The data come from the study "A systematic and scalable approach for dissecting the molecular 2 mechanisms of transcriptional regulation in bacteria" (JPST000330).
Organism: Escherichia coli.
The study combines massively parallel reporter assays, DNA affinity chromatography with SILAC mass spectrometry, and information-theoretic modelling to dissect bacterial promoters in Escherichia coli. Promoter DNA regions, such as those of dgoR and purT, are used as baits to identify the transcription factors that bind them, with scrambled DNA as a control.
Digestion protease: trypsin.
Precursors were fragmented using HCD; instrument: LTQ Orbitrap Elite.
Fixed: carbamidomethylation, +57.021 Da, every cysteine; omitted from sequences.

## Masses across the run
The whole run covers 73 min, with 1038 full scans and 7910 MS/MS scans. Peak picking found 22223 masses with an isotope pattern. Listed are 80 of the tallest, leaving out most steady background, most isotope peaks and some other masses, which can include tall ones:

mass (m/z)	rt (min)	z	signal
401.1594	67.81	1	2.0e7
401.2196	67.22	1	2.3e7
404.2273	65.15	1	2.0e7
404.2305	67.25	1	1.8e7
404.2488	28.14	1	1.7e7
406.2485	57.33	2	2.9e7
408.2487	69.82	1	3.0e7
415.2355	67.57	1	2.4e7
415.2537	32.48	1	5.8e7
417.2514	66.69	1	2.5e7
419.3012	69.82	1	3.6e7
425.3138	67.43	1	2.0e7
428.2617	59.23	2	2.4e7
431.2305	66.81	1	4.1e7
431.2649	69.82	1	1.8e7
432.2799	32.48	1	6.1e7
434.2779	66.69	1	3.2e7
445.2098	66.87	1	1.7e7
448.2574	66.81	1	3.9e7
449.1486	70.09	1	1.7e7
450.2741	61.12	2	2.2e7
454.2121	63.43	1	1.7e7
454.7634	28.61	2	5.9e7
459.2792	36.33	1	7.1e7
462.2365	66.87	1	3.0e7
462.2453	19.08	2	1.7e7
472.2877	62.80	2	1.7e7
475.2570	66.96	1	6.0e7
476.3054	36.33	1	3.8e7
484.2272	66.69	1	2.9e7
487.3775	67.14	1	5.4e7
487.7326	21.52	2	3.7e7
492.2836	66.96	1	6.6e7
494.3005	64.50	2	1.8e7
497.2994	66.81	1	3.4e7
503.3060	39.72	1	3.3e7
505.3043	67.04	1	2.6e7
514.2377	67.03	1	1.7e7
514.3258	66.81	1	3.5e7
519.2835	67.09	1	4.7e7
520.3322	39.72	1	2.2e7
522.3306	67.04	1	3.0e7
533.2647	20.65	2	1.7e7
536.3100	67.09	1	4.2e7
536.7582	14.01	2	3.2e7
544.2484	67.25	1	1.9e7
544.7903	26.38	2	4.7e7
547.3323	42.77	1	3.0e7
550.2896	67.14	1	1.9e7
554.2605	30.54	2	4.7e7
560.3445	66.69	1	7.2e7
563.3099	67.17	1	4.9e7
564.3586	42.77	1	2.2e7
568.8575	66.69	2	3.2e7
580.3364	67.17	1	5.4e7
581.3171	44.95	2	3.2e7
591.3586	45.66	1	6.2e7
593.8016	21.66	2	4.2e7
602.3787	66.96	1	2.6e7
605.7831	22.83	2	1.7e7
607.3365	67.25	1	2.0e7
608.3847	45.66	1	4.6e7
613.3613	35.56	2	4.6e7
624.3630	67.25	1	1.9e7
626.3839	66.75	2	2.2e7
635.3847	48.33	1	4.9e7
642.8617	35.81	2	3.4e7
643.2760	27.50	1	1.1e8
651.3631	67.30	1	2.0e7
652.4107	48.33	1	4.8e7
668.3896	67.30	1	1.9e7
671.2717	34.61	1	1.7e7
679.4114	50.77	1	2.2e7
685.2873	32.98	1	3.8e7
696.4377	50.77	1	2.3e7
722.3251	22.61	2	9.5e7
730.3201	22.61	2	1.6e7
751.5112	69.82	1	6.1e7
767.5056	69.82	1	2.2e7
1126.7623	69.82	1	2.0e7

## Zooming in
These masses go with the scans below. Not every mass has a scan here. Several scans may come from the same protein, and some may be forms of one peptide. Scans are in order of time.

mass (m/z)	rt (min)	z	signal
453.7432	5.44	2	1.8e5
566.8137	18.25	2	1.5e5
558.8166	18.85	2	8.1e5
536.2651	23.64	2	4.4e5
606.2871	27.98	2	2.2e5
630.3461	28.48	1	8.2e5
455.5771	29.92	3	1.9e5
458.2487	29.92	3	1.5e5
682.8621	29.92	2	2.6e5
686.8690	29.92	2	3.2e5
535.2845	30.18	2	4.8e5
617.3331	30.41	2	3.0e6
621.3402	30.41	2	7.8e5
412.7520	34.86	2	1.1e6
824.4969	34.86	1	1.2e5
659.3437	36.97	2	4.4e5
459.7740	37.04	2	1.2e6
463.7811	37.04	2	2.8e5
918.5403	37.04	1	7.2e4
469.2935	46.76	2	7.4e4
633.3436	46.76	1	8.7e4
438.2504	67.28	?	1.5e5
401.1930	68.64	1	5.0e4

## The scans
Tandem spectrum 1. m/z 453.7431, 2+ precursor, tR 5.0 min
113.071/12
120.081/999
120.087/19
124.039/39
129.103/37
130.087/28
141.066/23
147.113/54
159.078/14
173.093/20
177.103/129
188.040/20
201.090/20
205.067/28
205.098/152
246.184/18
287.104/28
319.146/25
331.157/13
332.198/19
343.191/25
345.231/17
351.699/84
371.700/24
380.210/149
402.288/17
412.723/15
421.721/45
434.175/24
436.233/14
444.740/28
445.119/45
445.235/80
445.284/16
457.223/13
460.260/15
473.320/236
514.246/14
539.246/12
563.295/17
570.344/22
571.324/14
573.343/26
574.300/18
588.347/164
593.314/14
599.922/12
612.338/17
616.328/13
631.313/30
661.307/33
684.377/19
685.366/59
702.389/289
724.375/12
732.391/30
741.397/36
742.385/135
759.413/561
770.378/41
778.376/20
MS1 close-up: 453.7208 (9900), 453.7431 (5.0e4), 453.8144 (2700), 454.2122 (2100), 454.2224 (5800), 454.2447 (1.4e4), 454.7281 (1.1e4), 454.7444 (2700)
Peaks accounted for: y1 at 147.113; y2 at 246.184; y4 at 473.320; y5 at 588.347; y6 at 702.389; y6^2 at 351.699; y7 at 759.413; y7^2 at 380.210; b2 at 205.098; b6 at 661.307; b6^2 at 331.157; y1-H2O at 129.103; y1-NH3 at 130.087; y5-NH3 at 571.324; y6-H2O at 684.377; y6-NH3 at 685.366; y7-H2O at 741.397; y7-NH3^2 at 371.700; a2 at 177.103; p-H2O^2 at 444.740; p-NH3^2 at 445.235; int GND at 287.104; int NDAR at 457.223; imm(F) at 120.081
Match: FGNDARVK
Estimated confidence: 99%

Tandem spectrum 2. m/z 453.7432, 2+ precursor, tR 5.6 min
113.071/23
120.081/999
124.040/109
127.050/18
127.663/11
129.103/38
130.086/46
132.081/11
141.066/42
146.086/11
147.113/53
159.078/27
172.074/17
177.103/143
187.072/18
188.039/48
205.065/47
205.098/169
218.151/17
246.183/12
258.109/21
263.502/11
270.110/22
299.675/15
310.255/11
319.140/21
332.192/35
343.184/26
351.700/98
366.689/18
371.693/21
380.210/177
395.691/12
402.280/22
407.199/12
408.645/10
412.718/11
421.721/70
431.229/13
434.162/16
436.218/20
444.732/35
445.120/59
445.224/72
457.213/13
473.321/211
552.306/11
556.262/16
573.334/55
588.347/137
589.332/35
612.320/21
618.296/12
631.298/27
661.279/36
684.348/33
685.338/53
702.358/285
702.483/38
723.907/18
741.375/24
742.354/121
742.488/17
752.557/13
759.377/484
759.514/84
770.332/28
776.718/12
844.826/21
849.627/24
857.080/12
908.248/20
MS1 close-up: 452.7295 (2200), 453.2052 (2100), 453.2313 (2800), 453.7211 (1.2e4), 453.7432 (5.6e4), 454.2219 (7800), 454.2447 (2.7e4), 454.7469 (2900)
Same precursor as scan 1. The peaks in common include scan 1's b2, y1, y2, y4, y5, y6^2 and y7^2.
Peaks accounted for: y1 at 147.113; y2 at 246.183; y3 at 402.280; y4 at 473.321; y5 at 588.347; y6^2 at 351.700; y7^2 at 380.210; b2 at 205.098; b3 at 319.140; b4 at 434.162; y1-H2O at 129.103; y1-NH3 at 130.086; y6-NH3^2 at 343.184; b7-H2O at 742.354; b7-H2O^2 at 371.693; a2 at 177.103; p-H2O^2 at 444.732; p-NH3^2 at 445.224; int DA-CO at 159.078; int GN at 172.074; int DA at 187.072; int NDAR at 457.213; imm(F) at 120.081
Match: FGNDARVK
Estimated confidence: 99%

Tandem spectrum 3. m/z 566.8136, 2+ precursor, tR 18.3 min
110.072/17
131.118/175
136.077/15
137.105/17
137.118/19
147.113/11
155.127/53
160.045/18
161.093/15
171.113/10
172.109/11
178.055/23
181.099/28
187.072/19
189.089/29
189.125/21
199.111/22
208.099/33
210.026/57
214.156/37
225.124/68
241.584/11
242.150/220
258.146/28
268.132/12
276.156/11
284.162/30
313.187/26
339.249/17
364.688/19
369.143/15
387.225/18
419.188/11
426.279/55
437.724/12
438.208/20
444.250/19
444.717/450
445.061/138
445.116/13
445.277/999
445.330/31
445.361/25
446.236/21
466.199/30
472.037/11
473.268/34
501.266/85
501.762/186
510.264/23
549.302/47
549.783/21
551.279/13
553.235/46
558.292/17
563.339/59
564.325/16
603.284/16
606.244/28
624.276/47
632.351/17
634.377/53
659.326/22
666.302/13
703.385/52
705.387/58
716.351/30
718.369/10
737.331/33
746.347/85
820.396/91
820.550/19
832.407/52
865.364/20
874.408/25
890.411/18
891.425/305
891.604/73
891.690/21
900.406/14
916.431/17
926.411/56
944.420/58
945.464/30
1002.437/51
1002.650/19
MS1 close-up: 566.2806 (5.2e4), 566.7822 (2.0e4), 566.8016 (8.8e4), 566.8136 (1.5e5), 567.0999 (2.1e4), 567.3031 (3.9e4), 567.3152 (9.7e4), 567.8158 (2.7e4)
Peaks accounted for: y1 at 155.127; y3 at 339.249; y4 at 426.279; y5 at 563.339; y6 at 634.377; b2 at 242.150; b3 at 313.187; y1-H2O at 137.118; y9-NH3^2 at 437.724; y10-H2O^2 at 501.266; y10-NH3^2 at 501.762; b2-NH3 at 225.124; a2 at 214.156; imm(H) at 110.072
Match: LQADAAHSALK[Label:13C(6)15N(2)]
Estimated confidence: 99%

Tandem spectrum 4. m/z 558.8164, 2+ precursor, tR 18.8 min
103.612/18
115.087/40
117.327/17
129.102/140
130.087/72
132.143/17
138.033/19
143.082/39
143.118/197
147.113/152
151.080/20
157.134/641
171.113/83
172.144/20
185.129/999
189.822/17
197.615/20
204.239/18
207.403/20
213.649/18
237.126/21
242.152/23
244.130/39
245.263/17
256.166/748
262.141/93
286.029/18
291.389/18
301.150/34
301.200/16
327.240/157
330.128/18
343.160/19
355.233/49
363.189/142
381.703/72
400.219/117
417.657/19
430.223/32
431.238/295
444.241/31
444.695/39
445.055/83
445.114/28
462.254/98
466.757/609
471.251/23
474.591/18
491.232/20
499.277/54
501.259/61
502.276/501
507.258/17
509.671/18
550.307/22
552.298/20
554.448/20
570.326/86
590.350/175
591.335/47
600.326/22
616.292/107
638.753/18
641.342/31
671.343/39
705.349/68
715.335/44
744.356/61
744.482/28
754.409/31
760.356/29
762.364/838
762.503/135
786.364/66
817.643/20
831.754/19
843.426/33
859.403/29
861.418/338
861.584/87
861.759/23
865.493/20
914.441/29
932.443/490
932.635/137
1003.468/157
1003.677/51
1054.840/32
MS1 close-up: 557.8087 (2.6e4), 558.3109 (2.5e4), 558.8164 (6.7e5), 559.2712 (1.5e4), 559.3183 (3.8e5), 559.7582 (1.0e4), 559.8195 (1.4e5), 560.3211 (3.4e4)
Peaks accounted for: y1 at 147.113; y2 at 262.141; y3 at 363.189; y4 at 462.254; y5 at 590.350; y7^2 at 381.703; y8^2 at 431.238; y9^2 at 466.757; y10^2 at 502.276; b2 at 185.129; b3 at 256.166; b4 at 355.233; y1-H2O at 129.102; y1-NH3 at 130.087; y2-H2O at 244.130; y4-H2O at 444.241; a2 at 157.134; a4 at 327.240; p-NH3^2 at 550.307; int AA-CO at 115.087; int AA at 143.082; int AV-CO at 143.118; int AV at 171.113; int AAV at 242.152; int GDK at 301.150; int AVGD at 343.160; int VGDK at 400.219
Match: LAAVGDKVTDK
Estimated confidence: 99%

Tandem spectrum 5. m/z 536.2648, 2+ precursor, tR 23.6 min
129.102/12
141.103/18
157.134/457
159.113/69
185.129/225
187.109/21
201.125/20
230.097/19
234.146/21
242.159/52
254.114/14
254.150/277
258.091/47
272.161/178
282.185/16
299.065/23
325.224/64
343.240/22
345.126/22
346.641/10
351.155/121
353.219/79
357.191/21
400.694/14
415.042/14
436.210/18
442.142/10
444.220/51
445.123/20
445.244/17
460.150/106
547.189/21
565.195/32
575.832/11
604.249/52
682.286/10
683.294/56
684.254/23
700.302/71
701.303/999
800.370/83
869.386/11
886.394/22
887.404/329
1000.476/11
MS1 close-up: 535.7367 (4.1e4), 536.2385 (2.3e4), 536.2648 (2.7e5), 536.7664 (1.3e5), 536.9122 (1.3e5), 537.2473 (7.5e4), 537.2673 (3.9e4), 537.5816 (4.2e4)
Peaks accounted for: y2 at 242.159; y3 at 357.191; y4 at 444.220; y5 at 604.249; y6 at 701.303; y6^2 at 351.155; y7 at 800.370; y7^2 at 400.694; y8 at 887.404; b2 at 185.129; b3 at 272.161; y6-H2O at 683.294; y8-H2O at 869.386; b3-H2O at 254.150; b4-H2O at 353.219; a2 at 157.134; int SV-CO at 159.113; int SV at 187.109; int LS at 201.125; int PC-CO at 230.097; int PC at 258.091; int PCS at 345.126; int PCSD at 460.150; int PCSDS at 547.189
Match: ALSVPCSDSK[Label:13C(6)15N(2)]
Estimated confidence: 99%

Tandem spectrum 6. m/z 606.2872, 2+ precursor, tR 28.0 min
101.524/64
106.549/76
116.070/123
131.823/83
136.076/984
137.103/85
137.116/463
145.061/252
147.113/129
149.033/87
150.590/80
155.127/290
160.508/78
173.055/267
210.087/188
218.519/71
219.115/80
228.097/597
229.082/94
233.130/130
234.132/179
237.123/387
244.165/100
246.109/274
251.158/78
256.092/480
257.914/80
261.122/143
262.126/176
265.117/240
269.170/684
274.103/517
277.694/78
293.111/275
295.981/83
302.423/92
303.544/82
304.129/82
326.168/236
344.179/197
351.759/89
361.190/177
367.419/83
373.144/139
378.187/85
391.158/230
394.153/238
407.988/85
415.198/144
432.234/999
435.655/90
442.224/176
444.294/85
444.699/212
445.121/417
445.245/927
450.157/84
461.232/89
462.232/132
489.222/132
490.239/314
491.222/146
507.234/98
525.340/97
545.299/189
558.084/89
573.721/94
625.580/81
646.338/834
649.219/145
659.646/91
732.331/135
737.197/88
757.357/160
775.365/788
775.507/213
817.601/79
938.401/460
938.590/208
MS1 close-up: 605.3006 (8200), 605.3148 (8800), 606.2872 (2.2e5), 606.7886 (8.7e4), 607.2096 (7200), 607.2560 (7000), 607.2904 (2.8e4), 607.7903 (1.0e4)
Peaks accounted for: y1 at 155.127; y2 at 269.170; y3 at 432.234; b2 at 173.055; b3 at 274.103; y1-H2O at 137.116; y2-H2O at 251.158; b3-H2O at 256.092; a2 at 145.061; a3 at 246.109; int ETI-H2O at 326.168; int ETI at 344.179; imm(Y) at 136.076
Match: DGTYETIYNK[Label:13C(6)15N(2)]
Estimated confidence: 99%

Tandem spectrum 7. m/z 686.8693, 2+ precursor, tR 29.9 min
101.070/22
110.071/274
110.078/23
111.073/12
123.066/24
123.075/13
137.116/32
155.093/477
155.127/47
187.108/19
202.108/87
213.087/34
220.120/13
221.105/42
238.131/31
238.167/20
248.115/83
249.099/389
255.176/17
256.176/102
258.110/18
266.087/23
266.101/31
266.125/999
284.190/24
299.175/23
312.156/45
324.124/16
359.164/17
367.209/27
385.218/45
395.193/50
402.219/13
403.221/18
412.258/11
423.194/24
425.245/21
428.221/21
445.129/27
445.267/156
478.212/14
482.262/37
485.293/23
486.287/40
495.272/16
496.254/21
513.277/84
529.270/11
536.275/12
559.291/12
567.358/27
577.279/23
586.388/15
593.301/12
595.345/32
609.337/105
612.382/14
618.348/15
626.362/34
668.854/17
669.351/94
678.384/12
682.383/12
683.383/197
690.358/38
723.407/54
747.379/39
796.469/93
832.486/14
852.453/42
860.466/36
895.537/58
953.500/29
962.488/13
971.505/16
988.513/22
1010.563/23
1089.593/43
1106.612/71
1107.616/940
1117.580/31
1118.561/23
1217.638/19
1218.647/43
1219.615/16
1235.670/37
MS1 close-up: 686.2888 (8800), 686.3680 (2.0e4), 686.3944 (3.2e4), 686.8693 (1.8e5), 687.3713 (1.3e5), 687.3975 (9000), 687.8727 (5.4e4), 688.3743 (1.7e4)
Peaks accounted for: y1 at 155.127; y2 at 256.176; y3 at 385.218; y4 at 513.277; y5 at 626.362; y6 at 683.383; y7 at 796.469; y8 at 895.537; y9 at 1010.563; y10 at 1107.616; y11 at 1235.670; y11^2 at 618.348; b2 at 266.125; b5 at 577.279; b6 at 690.358; b7 at 747.379; b8 at 860.466; b10^2 at 559.291; y1-H2O at 137.116; y2-H2O at 238.167; y3-H2O at 367.209; y4-H2O at 495.272; y4-NH3 at 496.254; y5-NH3 at 609.337; b2-H2O at 248.115; b2-NH3 at 249.099; b9-NH3 at 971.505; a2 at 238.131; int PD at 213.087; int QE at 258.110; int GLQ at 299.175; int PDV at 312.156; int IGLQ at 412.258; int PDVI at 425.245; int GLQE at 428.221; int PDVIG at 482.262; int PDVIGL at 595.345; imm(Q) at 101.070; imm(H) at 110.071; imm(H)+i at 111.073
Match: HQPDVIGLQETK[Label:13C(6)15N(2)]
Estimated confidence: 99%

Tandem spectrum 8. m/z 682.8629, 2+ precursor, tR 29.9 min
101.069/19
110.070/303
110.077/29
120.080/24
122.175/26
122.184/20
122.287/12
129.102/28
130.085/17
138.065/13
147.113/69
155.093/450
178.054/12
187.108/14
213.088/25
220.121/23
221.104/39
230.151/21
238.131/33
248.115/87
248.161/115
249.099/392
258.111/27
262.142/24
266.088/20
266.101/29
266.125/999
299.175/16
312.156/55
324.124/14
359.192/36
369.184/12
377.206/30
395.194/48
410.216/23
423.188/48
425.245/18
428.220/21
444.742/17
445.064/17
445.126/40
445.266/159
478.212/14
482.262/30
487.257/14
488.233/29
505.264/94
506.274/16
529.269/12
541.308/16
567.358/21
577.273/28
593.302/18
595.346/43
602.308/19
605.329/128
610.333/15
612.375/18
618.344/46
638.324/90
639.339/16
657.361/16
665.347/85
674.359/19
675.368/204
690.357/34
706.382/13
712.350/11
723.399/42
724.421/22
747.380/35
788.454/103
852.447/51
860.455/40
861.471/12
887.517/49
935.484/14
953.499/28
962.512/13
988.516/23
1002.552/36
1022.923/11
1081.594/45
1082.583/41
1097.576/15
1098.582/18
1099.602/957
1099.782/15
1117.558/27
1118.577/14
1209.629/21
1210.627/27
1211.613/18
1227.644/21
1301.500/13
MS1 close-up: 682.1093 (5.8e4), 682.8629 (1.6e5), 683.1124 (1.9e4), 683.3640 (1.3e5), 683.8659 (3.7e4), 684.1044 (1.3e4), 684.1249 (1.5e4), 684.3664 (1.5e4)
Compared with scan 7, the neutral mass is about 8.01 Da lighter. Recurring here: that scan's b2, b5, b6, b7 and b8. Moved by the same mass: scan 7's y1 to 147.113, y2 to 248.161, y3 to 377.206, y4 to 505.264, y5 to 618.344.
Peaks accounted for: y1 at 147.113; y2 at 248.161; y3 at 377.206; y4 at 505.264; y5 at 618.344; y6 at 675.368; y7 at 788.454; y8 at 887.517; y9 at 1002.552; y10 at 1099.602; y11 at 1227.644; b2 at 266.125; b4 at 478.212; b5 at 577.273; b6 at 690.357; b7 at 747.380; b8 at 860.455; b9 at 988.516; b10 at 1117.558; y1-H2O at 129.102; y1-NH3 at 130.085; y2-H2O at 230.151; y3-H2O at 359.192; y4-H2O at 487.257; y4-NH3 at 488.233; y6-H2O at 657.361; y10-H2O at 1081.594; y10-NH3 at 1082.583; y10-H2O^2 at 541.308; y11-NH3 at 1210.627; y11-H2O^2 at 605.329; b2-H2O at 248.115; b2-NH3 at 249.099; a2 at 238.131; p-NH3^2 at 674.359; int PD at 213.088; int QE at 258.111; int GLQ at 299.175; int PDV at 312.156; int PDVI at 425.245; int GLQE at 428.220; int PDVIG at 482.262; int PDVIGL at 595.346; imm(Q) at 101.069; imm(H) at 110.070; y4+i at 506.274; b8+i at 861.471; b10+i at 1118.577; y11-NH3+i at 1211.613
Match: HQPDVIGLQETK
Estimated confidence: 99%

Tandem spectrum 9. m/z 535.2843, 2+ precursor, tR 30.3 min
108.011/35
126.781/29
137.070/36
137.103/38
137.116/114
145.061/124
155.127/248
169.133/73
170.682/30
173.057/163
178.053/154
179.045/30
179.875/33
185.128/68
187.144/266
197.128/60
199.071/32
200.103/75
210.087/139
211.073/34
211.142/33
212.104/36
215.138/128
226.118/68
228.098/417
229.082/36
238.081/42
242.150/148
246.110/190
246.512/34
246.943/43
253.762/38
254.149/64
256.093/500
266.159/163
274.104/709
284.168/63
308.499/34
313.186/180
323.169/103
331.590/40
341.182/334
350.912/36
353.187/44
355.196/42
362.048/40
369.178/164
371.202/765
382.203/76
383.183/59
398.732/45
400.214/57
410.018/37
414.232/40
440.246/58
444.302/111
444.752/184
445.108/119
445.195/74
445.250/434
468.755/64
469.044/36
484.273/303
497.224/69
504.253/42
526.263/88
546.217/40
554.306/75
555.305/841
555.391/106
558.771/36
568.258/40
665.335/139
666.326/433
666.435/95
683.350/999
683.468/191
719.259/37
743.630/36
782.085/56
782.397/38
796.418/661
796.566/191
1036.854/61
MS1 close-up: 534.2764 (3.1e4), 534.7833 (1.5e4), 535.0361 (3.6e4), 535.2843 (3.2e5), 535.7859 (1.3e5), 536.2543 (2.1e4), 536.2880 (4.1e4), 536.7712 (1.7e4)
Peaks accounted for: y1 at 155.127; y2 at 284.168; y3 at 371.202; y4 at 484.273; y5 at 555.305; y7^2 at 398.732; b2 at 173.057; b3 at 274.104; y1-H2O at 137.116; y2-H2O at 266.159; y3-H2O at 353.187; y8-H2O^2 at 440.246; y9-H2O^2 at 468.755; b3-H2O at 256.093; b4-H2O at 369.178; b5-H2O at 497.224; b6-H2O at 568.258; a2 at 145.061; a3 at 246.110; p-H2O^2 at 526.263; int LQA at 313.186; int GTLQ at 400.214; int TLQA at 414.232
Match: DGTLQALSEK[Label:13C(6)15N(2)]
Estimated confidence: 99%

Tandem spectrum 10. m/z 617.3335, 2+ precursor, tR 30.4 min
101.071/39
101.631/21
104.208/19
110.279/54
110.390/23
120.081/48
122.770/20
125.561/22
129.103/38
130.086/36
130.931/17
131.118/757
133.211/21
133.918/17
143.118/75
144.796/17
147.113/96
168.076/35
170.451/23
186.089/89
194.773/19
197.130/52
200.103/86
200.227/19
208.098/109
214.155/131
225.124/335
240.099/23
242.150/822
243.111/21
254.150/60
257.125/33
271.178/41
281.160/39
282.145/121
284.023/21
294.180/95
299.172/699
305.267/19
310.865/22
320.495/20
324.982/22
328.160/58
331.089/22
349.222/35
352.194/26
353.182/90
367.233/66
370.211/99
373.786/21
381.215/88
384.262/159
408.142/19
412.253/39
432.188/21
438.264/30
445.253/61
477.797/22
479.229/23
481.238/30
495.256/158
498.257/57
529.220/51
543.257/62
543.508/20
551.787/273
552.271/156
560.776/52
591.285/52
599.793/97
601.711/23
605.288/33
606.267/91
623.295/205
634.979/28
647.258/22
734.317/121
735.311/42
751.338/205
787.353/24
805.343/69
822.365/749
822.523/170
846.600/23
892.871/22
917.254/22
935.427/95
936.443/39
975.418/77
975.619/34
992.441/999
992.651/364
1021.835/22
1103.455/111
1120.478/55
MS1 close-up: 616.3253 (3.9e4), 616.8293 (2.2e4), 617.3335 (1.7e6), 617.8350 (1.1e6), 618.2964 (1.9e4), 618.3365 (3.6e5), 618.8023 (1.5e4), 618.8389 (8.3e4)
Peaks accounted for: y1 at 147.113; y2 at 294.180; y3 at 381.215; y4 at 495.256; b2 at 242.150; b3 at 299.172; b4 at 412.253; y1-H2O at 129.103; y1-NH3 at 130.086; y10-H2O^2 at 551.787; y10-NH3^2 at 552.271; b2-NH3 at 225.124; b3-H2O at 281.160; b3-NH3 at 282.145; a2 at 214.155; a3 at 271.178; a4 at 384.262; int AQQ at 328.160; int QGIA at 370.211; imm(Q) at 101.071; imm(F) at 120.081
Match: LQGIAQQNSFK
Estimated confidence: 99%

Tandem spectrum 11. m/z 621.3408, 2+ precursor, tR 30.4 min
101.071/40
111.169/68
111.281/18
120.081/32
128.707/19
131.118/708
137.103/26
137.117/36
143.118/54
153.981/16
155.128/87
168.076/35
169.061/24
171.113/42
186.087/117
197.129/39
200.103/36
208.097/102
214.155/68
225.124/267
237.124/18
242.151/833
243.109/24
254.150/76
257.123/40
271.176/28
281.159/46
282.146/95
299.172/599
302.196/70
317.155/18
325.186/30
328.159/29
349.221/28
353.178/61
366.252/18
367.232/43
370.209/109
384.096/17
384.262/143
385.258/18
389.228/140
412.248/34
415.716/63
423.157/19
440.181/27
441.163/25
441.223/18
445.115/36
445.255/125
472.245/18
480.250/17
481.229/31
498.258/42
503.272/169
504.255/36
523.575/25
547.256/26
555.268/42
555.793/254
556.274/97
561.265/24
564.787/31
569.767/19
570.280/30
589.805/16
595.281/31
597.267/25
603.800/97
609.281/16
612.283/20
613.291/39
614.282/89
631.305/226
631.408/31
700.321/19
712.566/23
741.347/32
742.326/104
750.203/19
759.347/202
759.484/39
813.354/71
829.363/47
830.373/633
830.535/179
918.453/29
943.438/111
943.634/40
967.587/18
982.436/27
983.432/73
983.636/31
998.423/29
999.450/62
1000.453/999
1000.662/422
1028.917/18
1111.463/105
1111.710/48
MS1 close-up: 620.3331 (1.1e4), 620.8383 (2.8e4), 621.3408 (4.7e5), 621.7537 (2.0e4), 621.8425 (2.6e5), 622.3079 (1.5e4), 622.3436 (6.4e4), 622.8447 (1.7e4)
Against scan 10, this peptide measures about 8.01 Da heavier. The peaks in common include that scan's b2, b3 and b4. Shifted by that mass: scan 10's y1 to 155.128, y2 to 302.196, y3 to 389.228, y4 to 503.272.
Peaks accounted for: y1 at 155.128; y2 at 302.196; y3 at 389.228; y4 at 503.272; y7^2 at 415.716; b2 at 242.151; b3 at 299.172; b4 at 412.248; y1-H2O at 137.117; y10-H2O^2 at 555.793; b2-NH3 at 225.124; b3-H2O at 281.159; b3-NH3 at 282.146; a2 at 214.155; a3 at 271.176; a4 at 384.262; int AQQ at 328.159; int QGIA at 370.209; imm(Q) at 101.071; imm(F) at 120.081; a4+i at 385.258
Match: LQGIAQQNSFK[Label:13C(6)15N(2)]
Estimated confidence: 99%

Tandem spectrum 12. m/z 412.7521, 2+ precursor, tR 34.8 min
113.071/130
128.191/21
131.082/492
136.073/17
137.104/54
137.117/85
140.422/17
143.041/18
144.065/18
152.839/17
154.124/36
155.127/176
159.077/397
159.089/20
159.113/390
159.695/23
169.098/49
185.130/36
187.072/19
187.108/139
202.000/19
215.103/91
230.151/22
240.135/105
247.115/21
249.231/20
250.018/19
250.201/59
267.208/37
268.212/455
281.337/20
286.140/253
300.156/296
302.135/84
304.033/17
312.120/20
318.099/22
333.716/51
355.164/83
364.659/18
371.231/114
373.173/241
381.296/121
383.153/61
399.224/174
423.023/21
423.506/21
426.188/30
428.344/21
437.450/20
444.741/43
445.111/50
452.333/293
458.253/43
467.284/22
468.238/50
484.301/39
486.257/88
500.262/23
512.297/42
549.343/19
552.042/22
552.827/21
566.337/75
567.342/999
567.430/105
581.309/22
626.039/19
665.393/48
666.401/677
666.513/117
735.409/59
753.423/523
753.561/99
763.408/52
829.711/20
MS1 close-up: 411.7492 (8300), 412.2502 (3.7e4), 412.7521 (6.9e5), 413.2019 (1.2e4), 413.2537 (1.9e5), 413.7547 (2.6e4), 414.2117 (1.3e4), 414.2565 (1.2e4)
Peaks accounted for: y1 at 155.127; y2 at 268.212; y3 at 381.296; y4 at 452.333; y6^2 at 333.716; b2 at 159.077; b4 at 373.173; y1-H2O at 137.117; y2-H2O at 250.201; b3-H2O at 240.135; b4-H2O at 355.164; a2 at 131.082; a3 at 230.151; int SV-CO at 159.113; int SV-H2O at 169.098; int AI at 185.130; int DA at 187.072; int SV at 187.108; int VD at 215.103; int VDA at 286.140; int DAI at 300.156; int SVD at 302.135; int VDAI at 399.224
Match: ASVDAILK[Label:13C(6)15N(2)]
Estimated confidence: 99%

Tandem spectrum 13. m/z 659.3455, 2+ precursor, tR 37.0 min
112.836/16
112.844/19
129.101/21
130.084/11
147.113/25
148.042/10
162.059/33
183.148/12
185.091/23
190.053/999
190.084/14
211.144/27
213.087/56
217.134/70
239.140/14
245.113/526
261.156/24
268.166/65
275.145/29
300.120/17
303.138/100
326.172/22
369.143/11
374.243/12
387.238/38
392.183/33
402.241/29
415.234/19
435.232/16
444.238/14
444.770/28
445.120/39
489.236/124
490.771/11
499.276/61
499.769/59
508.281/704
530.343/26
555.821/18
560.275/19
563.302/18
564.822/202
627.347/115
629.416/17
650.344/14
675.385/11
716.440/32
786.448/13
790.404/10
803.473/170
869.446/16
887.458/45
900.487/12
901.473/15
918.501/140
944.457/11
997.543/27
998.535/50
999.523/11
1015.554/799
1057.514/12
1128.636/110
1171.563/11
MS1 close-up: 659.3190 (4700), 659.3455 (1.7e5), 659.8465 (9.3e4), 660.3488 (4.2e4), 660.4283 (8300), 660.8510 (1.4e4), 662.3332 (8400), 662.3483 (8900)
Peaks accounted for: y1 at 147.113; y2 at 261.156; y3 at 374.243; y4 at 530.343; y5 at 629.416; y6 at 716.440; y7 at 803.473; y7^2 at 402.241; y8 at 918.501; y9 at 1015.554; y9^2 at 508.281; y10 at 1128.636; y10^2 at 564.822; b1 at 190.053; b2 at 303.138; b8 at 944.457; y1-H2O at 129.101; y1-NH3 at 130.084; y7-NH3 at 786.448; y8-H2O at 900.487; y8-NH3 at 901.473; y9-H2O at 997.543; y9-NH3 at 998.535; y9-H2O^2 at 499.276; y9-NH3^2 at 499.769; y10-H2O^2 at 555.821; b2-CH4SO at 239.140; a1 at 162.059; a2 at 275.145; p-CH4SO^2 at 627.347; p-H2O^2 at 650.344; int LP-CO at 183.148; int PD-CO at 185.091; int LP at 211.144; int PD at 213.087; int PDS at 300.120; int LPD at 326.172; y9-NH3+i at 999.523
Match: [Acetyl]-M[Oxidation]LPDSSVRLNK
Estimated confidence: 99%

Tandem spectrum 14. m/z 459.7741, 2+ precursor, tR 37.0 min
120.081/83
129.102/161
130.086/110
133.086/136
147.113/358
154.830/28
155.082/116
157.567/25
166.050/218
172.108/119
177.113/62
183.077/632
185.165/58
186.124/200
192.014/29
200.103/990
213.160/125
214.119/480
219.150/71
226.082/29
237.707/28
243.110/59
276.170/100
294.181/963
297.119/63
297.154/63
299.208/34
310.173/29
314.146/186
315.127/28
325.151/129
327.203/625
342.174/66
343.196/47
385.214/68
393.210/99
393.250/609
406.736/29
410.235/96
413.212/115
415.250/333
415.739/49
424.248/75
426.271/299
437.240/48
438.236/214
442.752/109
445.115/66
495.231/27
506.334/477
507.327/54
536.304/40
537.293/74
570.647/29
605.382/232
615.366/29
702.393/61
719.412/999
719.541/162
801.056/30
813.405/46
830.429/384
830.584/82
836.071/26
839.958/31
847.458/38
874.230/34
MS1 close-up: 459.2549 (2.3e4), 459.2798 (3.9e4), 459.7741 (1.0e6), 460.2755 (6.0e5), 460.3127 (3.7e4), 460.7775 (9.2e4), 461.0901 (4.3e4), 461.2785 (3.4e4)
Peaks accounted for: y1 at 147.113; y2 at 294.181; y3 at 393.250; y4 at 506.334; b2 at 200.103; b3 at 314.146; b4 at 413.212; y1-H2O at 129.102; y1-NH3 at 130.086; y2-H2O at 276.170; y7-NH3^2 at 415.739; b2-NH3 at 183.077; b3-NH3 at 297.119; a2 at 172.108; a4 at 385.214; int VI-CO at 185.165; int NV-CO at 186.124; int VI at 213.160; int NV at 214.119; int QN at 243.110; int NVI at 327.203; int QNV at 342.174; int NVIV at 426.271; imm(F) at 120.081
Match: AQNVIVFK
Estimated confidence: 99%

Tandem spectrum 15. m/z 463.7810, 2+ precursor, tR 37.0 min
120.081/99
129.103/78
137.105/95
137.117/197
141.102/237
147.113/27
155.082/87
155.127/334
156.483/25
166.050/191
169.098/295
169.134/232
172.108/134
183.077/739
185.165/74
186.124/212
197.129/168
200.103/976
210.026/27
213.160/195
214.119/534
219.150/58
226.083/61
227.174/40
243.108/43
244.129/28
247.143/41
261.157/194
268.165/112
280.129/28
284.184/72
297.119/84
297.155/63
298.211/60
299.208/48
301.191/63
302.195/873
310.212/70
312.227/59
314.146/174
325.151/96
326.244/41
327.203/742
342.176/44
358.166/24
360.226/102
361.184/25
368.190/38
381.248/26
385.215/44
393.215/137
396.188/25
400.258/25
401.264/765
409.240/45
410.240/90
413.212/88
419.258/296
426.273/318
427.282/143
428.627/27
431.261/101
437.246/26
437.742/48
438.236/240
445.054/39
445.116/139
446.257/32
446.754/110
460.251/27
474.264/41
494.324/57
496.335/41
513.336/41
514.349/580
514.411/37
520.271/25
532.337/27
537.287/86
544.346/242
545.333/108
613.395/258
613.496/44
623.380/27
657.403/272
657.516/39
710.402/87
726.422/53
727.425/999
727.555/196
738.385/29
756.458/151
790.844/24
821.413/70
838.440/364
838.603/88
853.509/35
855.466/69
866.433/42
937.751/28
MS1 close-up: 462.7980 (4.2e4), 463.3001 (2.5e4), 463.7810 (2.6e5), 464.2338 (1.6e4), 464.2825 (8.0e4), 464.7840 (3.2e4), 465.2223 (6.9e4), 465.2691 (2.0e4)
Against scan 14, this peptide measures about 8.01 Da heavier. The peaks in common include scan 14's b2, b3 and b4. Shifted by that mass: scan 14's y1 to 155.127, y2 to 302.195, y3 to 401.264, y4 to 514.349.
Peaks accounted for: y1 at 155.127; y2 at 302.195; y3 at 401.264; y4 at 514.349; b2 at 200.103; b3 at 314.146; b4 at 413.212; y1-H2O at 137.117; y2-H2O at 284.184; y4-H2O at 496.335; b2-NH3 at 183.077; b3-NH3 at 297.119; b4-NH3 at 396.188; a2 at 172.108; a4 at 385.215; int VIV at 312.227; int NVI at 327.203; int QNV at 342.176; int IVF at 360.226; int NVIV at 426.273; imm(F) at 120.081; int NVIV+i at 427.282
Match: AQNVIVFK[Label:13C(6)15N(2)]
Estimated confidence: 99%

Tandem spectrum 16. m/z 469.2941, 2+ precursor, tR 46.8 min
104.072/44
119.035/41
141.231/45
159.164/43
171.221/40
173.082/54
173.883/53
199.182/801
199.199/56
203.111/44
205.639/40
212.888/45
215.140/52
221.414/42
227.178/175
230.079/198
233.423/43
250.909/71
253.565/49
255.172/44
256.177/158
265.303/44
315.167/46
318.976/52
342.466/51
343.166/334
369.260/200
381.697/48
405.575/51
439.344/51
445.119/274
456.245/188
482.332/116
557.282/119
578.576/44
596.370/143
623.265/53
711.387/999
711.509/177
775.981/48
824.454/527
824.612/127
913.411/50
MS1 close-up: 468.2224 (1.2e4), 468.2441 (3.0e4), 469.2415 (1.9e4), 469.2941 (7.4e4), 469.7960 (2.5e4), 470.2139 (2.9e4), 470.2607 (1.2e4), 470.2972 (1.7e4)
Peaks accounted for: y2 at 256.177; y3 at 369.260; y4 at 482.332; y5 at 596.370; y6 at 711.387; b2 at 227.178; b4 at 456.245; a2 at 199.182; int LT at 215.140; int DN at 230.079; int LDN at 343.166
Match: LLDNLLTK[Label:13C(6)15N(2)]
Estimated confidence: 99%

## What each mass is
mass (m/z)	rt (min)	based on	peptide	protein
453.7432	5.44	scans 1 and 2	FGNDARVK	groEL
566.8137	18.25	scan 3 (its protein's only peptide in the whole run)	LQADAAHSALK[Label:13C(6)15N(2)]	yiaF (rests on one peptide)
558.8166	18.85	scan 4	LAAVGDKVTDK	artI
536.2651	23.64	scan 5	ALSVPCSDSK[Label:13C(6)15N(2)]	groEL
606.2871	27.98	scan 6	DGTYETIYNK[Label:13C(6)15N(2)]	artI
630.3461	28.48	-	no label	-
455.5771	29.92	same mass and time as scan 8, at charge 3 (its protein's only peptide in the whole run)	HQPDVIGLQETK	xthA (rests on one peptide)
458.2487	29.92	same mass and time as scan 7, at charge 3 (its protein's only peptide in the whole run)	HQPDVIGLQETK[Label:13C(6)15N(2)]	xthA (rests on one peptide)
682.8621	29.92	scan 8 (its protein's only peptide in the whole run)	HQPDVIGLQETK	xthA (rests on one peptide)
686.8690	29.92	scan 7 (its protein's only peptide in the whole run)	HQPDVIGLQETK[Label:13C(6)15N(2)]	xthA (rests on one peptide)
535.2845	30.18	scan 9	DGTLQALSEK[Label:13C(6)15N(2)]	tcyJ
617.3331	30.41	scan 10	LQGIAQQNSFK	gadA (or a close relative)
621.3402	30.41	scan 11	LQGIAQQNSFK[Label:13C(6)15N(2)]	gadA (or a close relative)
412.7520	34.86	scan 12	ASVDAILK[Label:13C(6)15N(2)]	pntB
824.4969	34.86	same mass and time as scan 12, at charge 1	ASVDAILK[Label:13C(6)15N(2)]	pntB
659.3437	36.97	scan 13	[Acetyl]-M[Oxidation]LPDSSVRLNK	rluF
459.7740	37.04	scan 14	AQNVIVFK	pntB
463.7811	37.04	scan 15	AQNVIVFK[Label:13C(6)15N(2)]	pntB
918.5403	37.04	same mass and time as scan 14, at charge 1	AQNVIVFK	pntB
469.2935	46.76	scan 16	LLDNLLTK[Label:13C(6)15N(2)]	ftsH
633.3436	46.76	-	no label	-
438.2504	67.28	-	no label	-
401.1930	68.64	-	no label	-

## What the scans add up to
- Scans 1, 2 and 5: 2 peptides of Chaperonin GroEL (groEL, P0A6F7). These scans cover residues 8-15 and 133-142 of its 548 residues.
- Scans 4 and 6: 2 peptides of Putative ABC transporter arginine-binding protein 2 (artI, P30859). These scans cover residues 188-198 and 230-239 of its 243 residues.
- Scans 12, 14 and 15: 2 peptides of NAD(P) transhydrogenase subunit beta (pntB, P0AB69). These scans cover residues 417-424 and 453-460 of its 462 residues.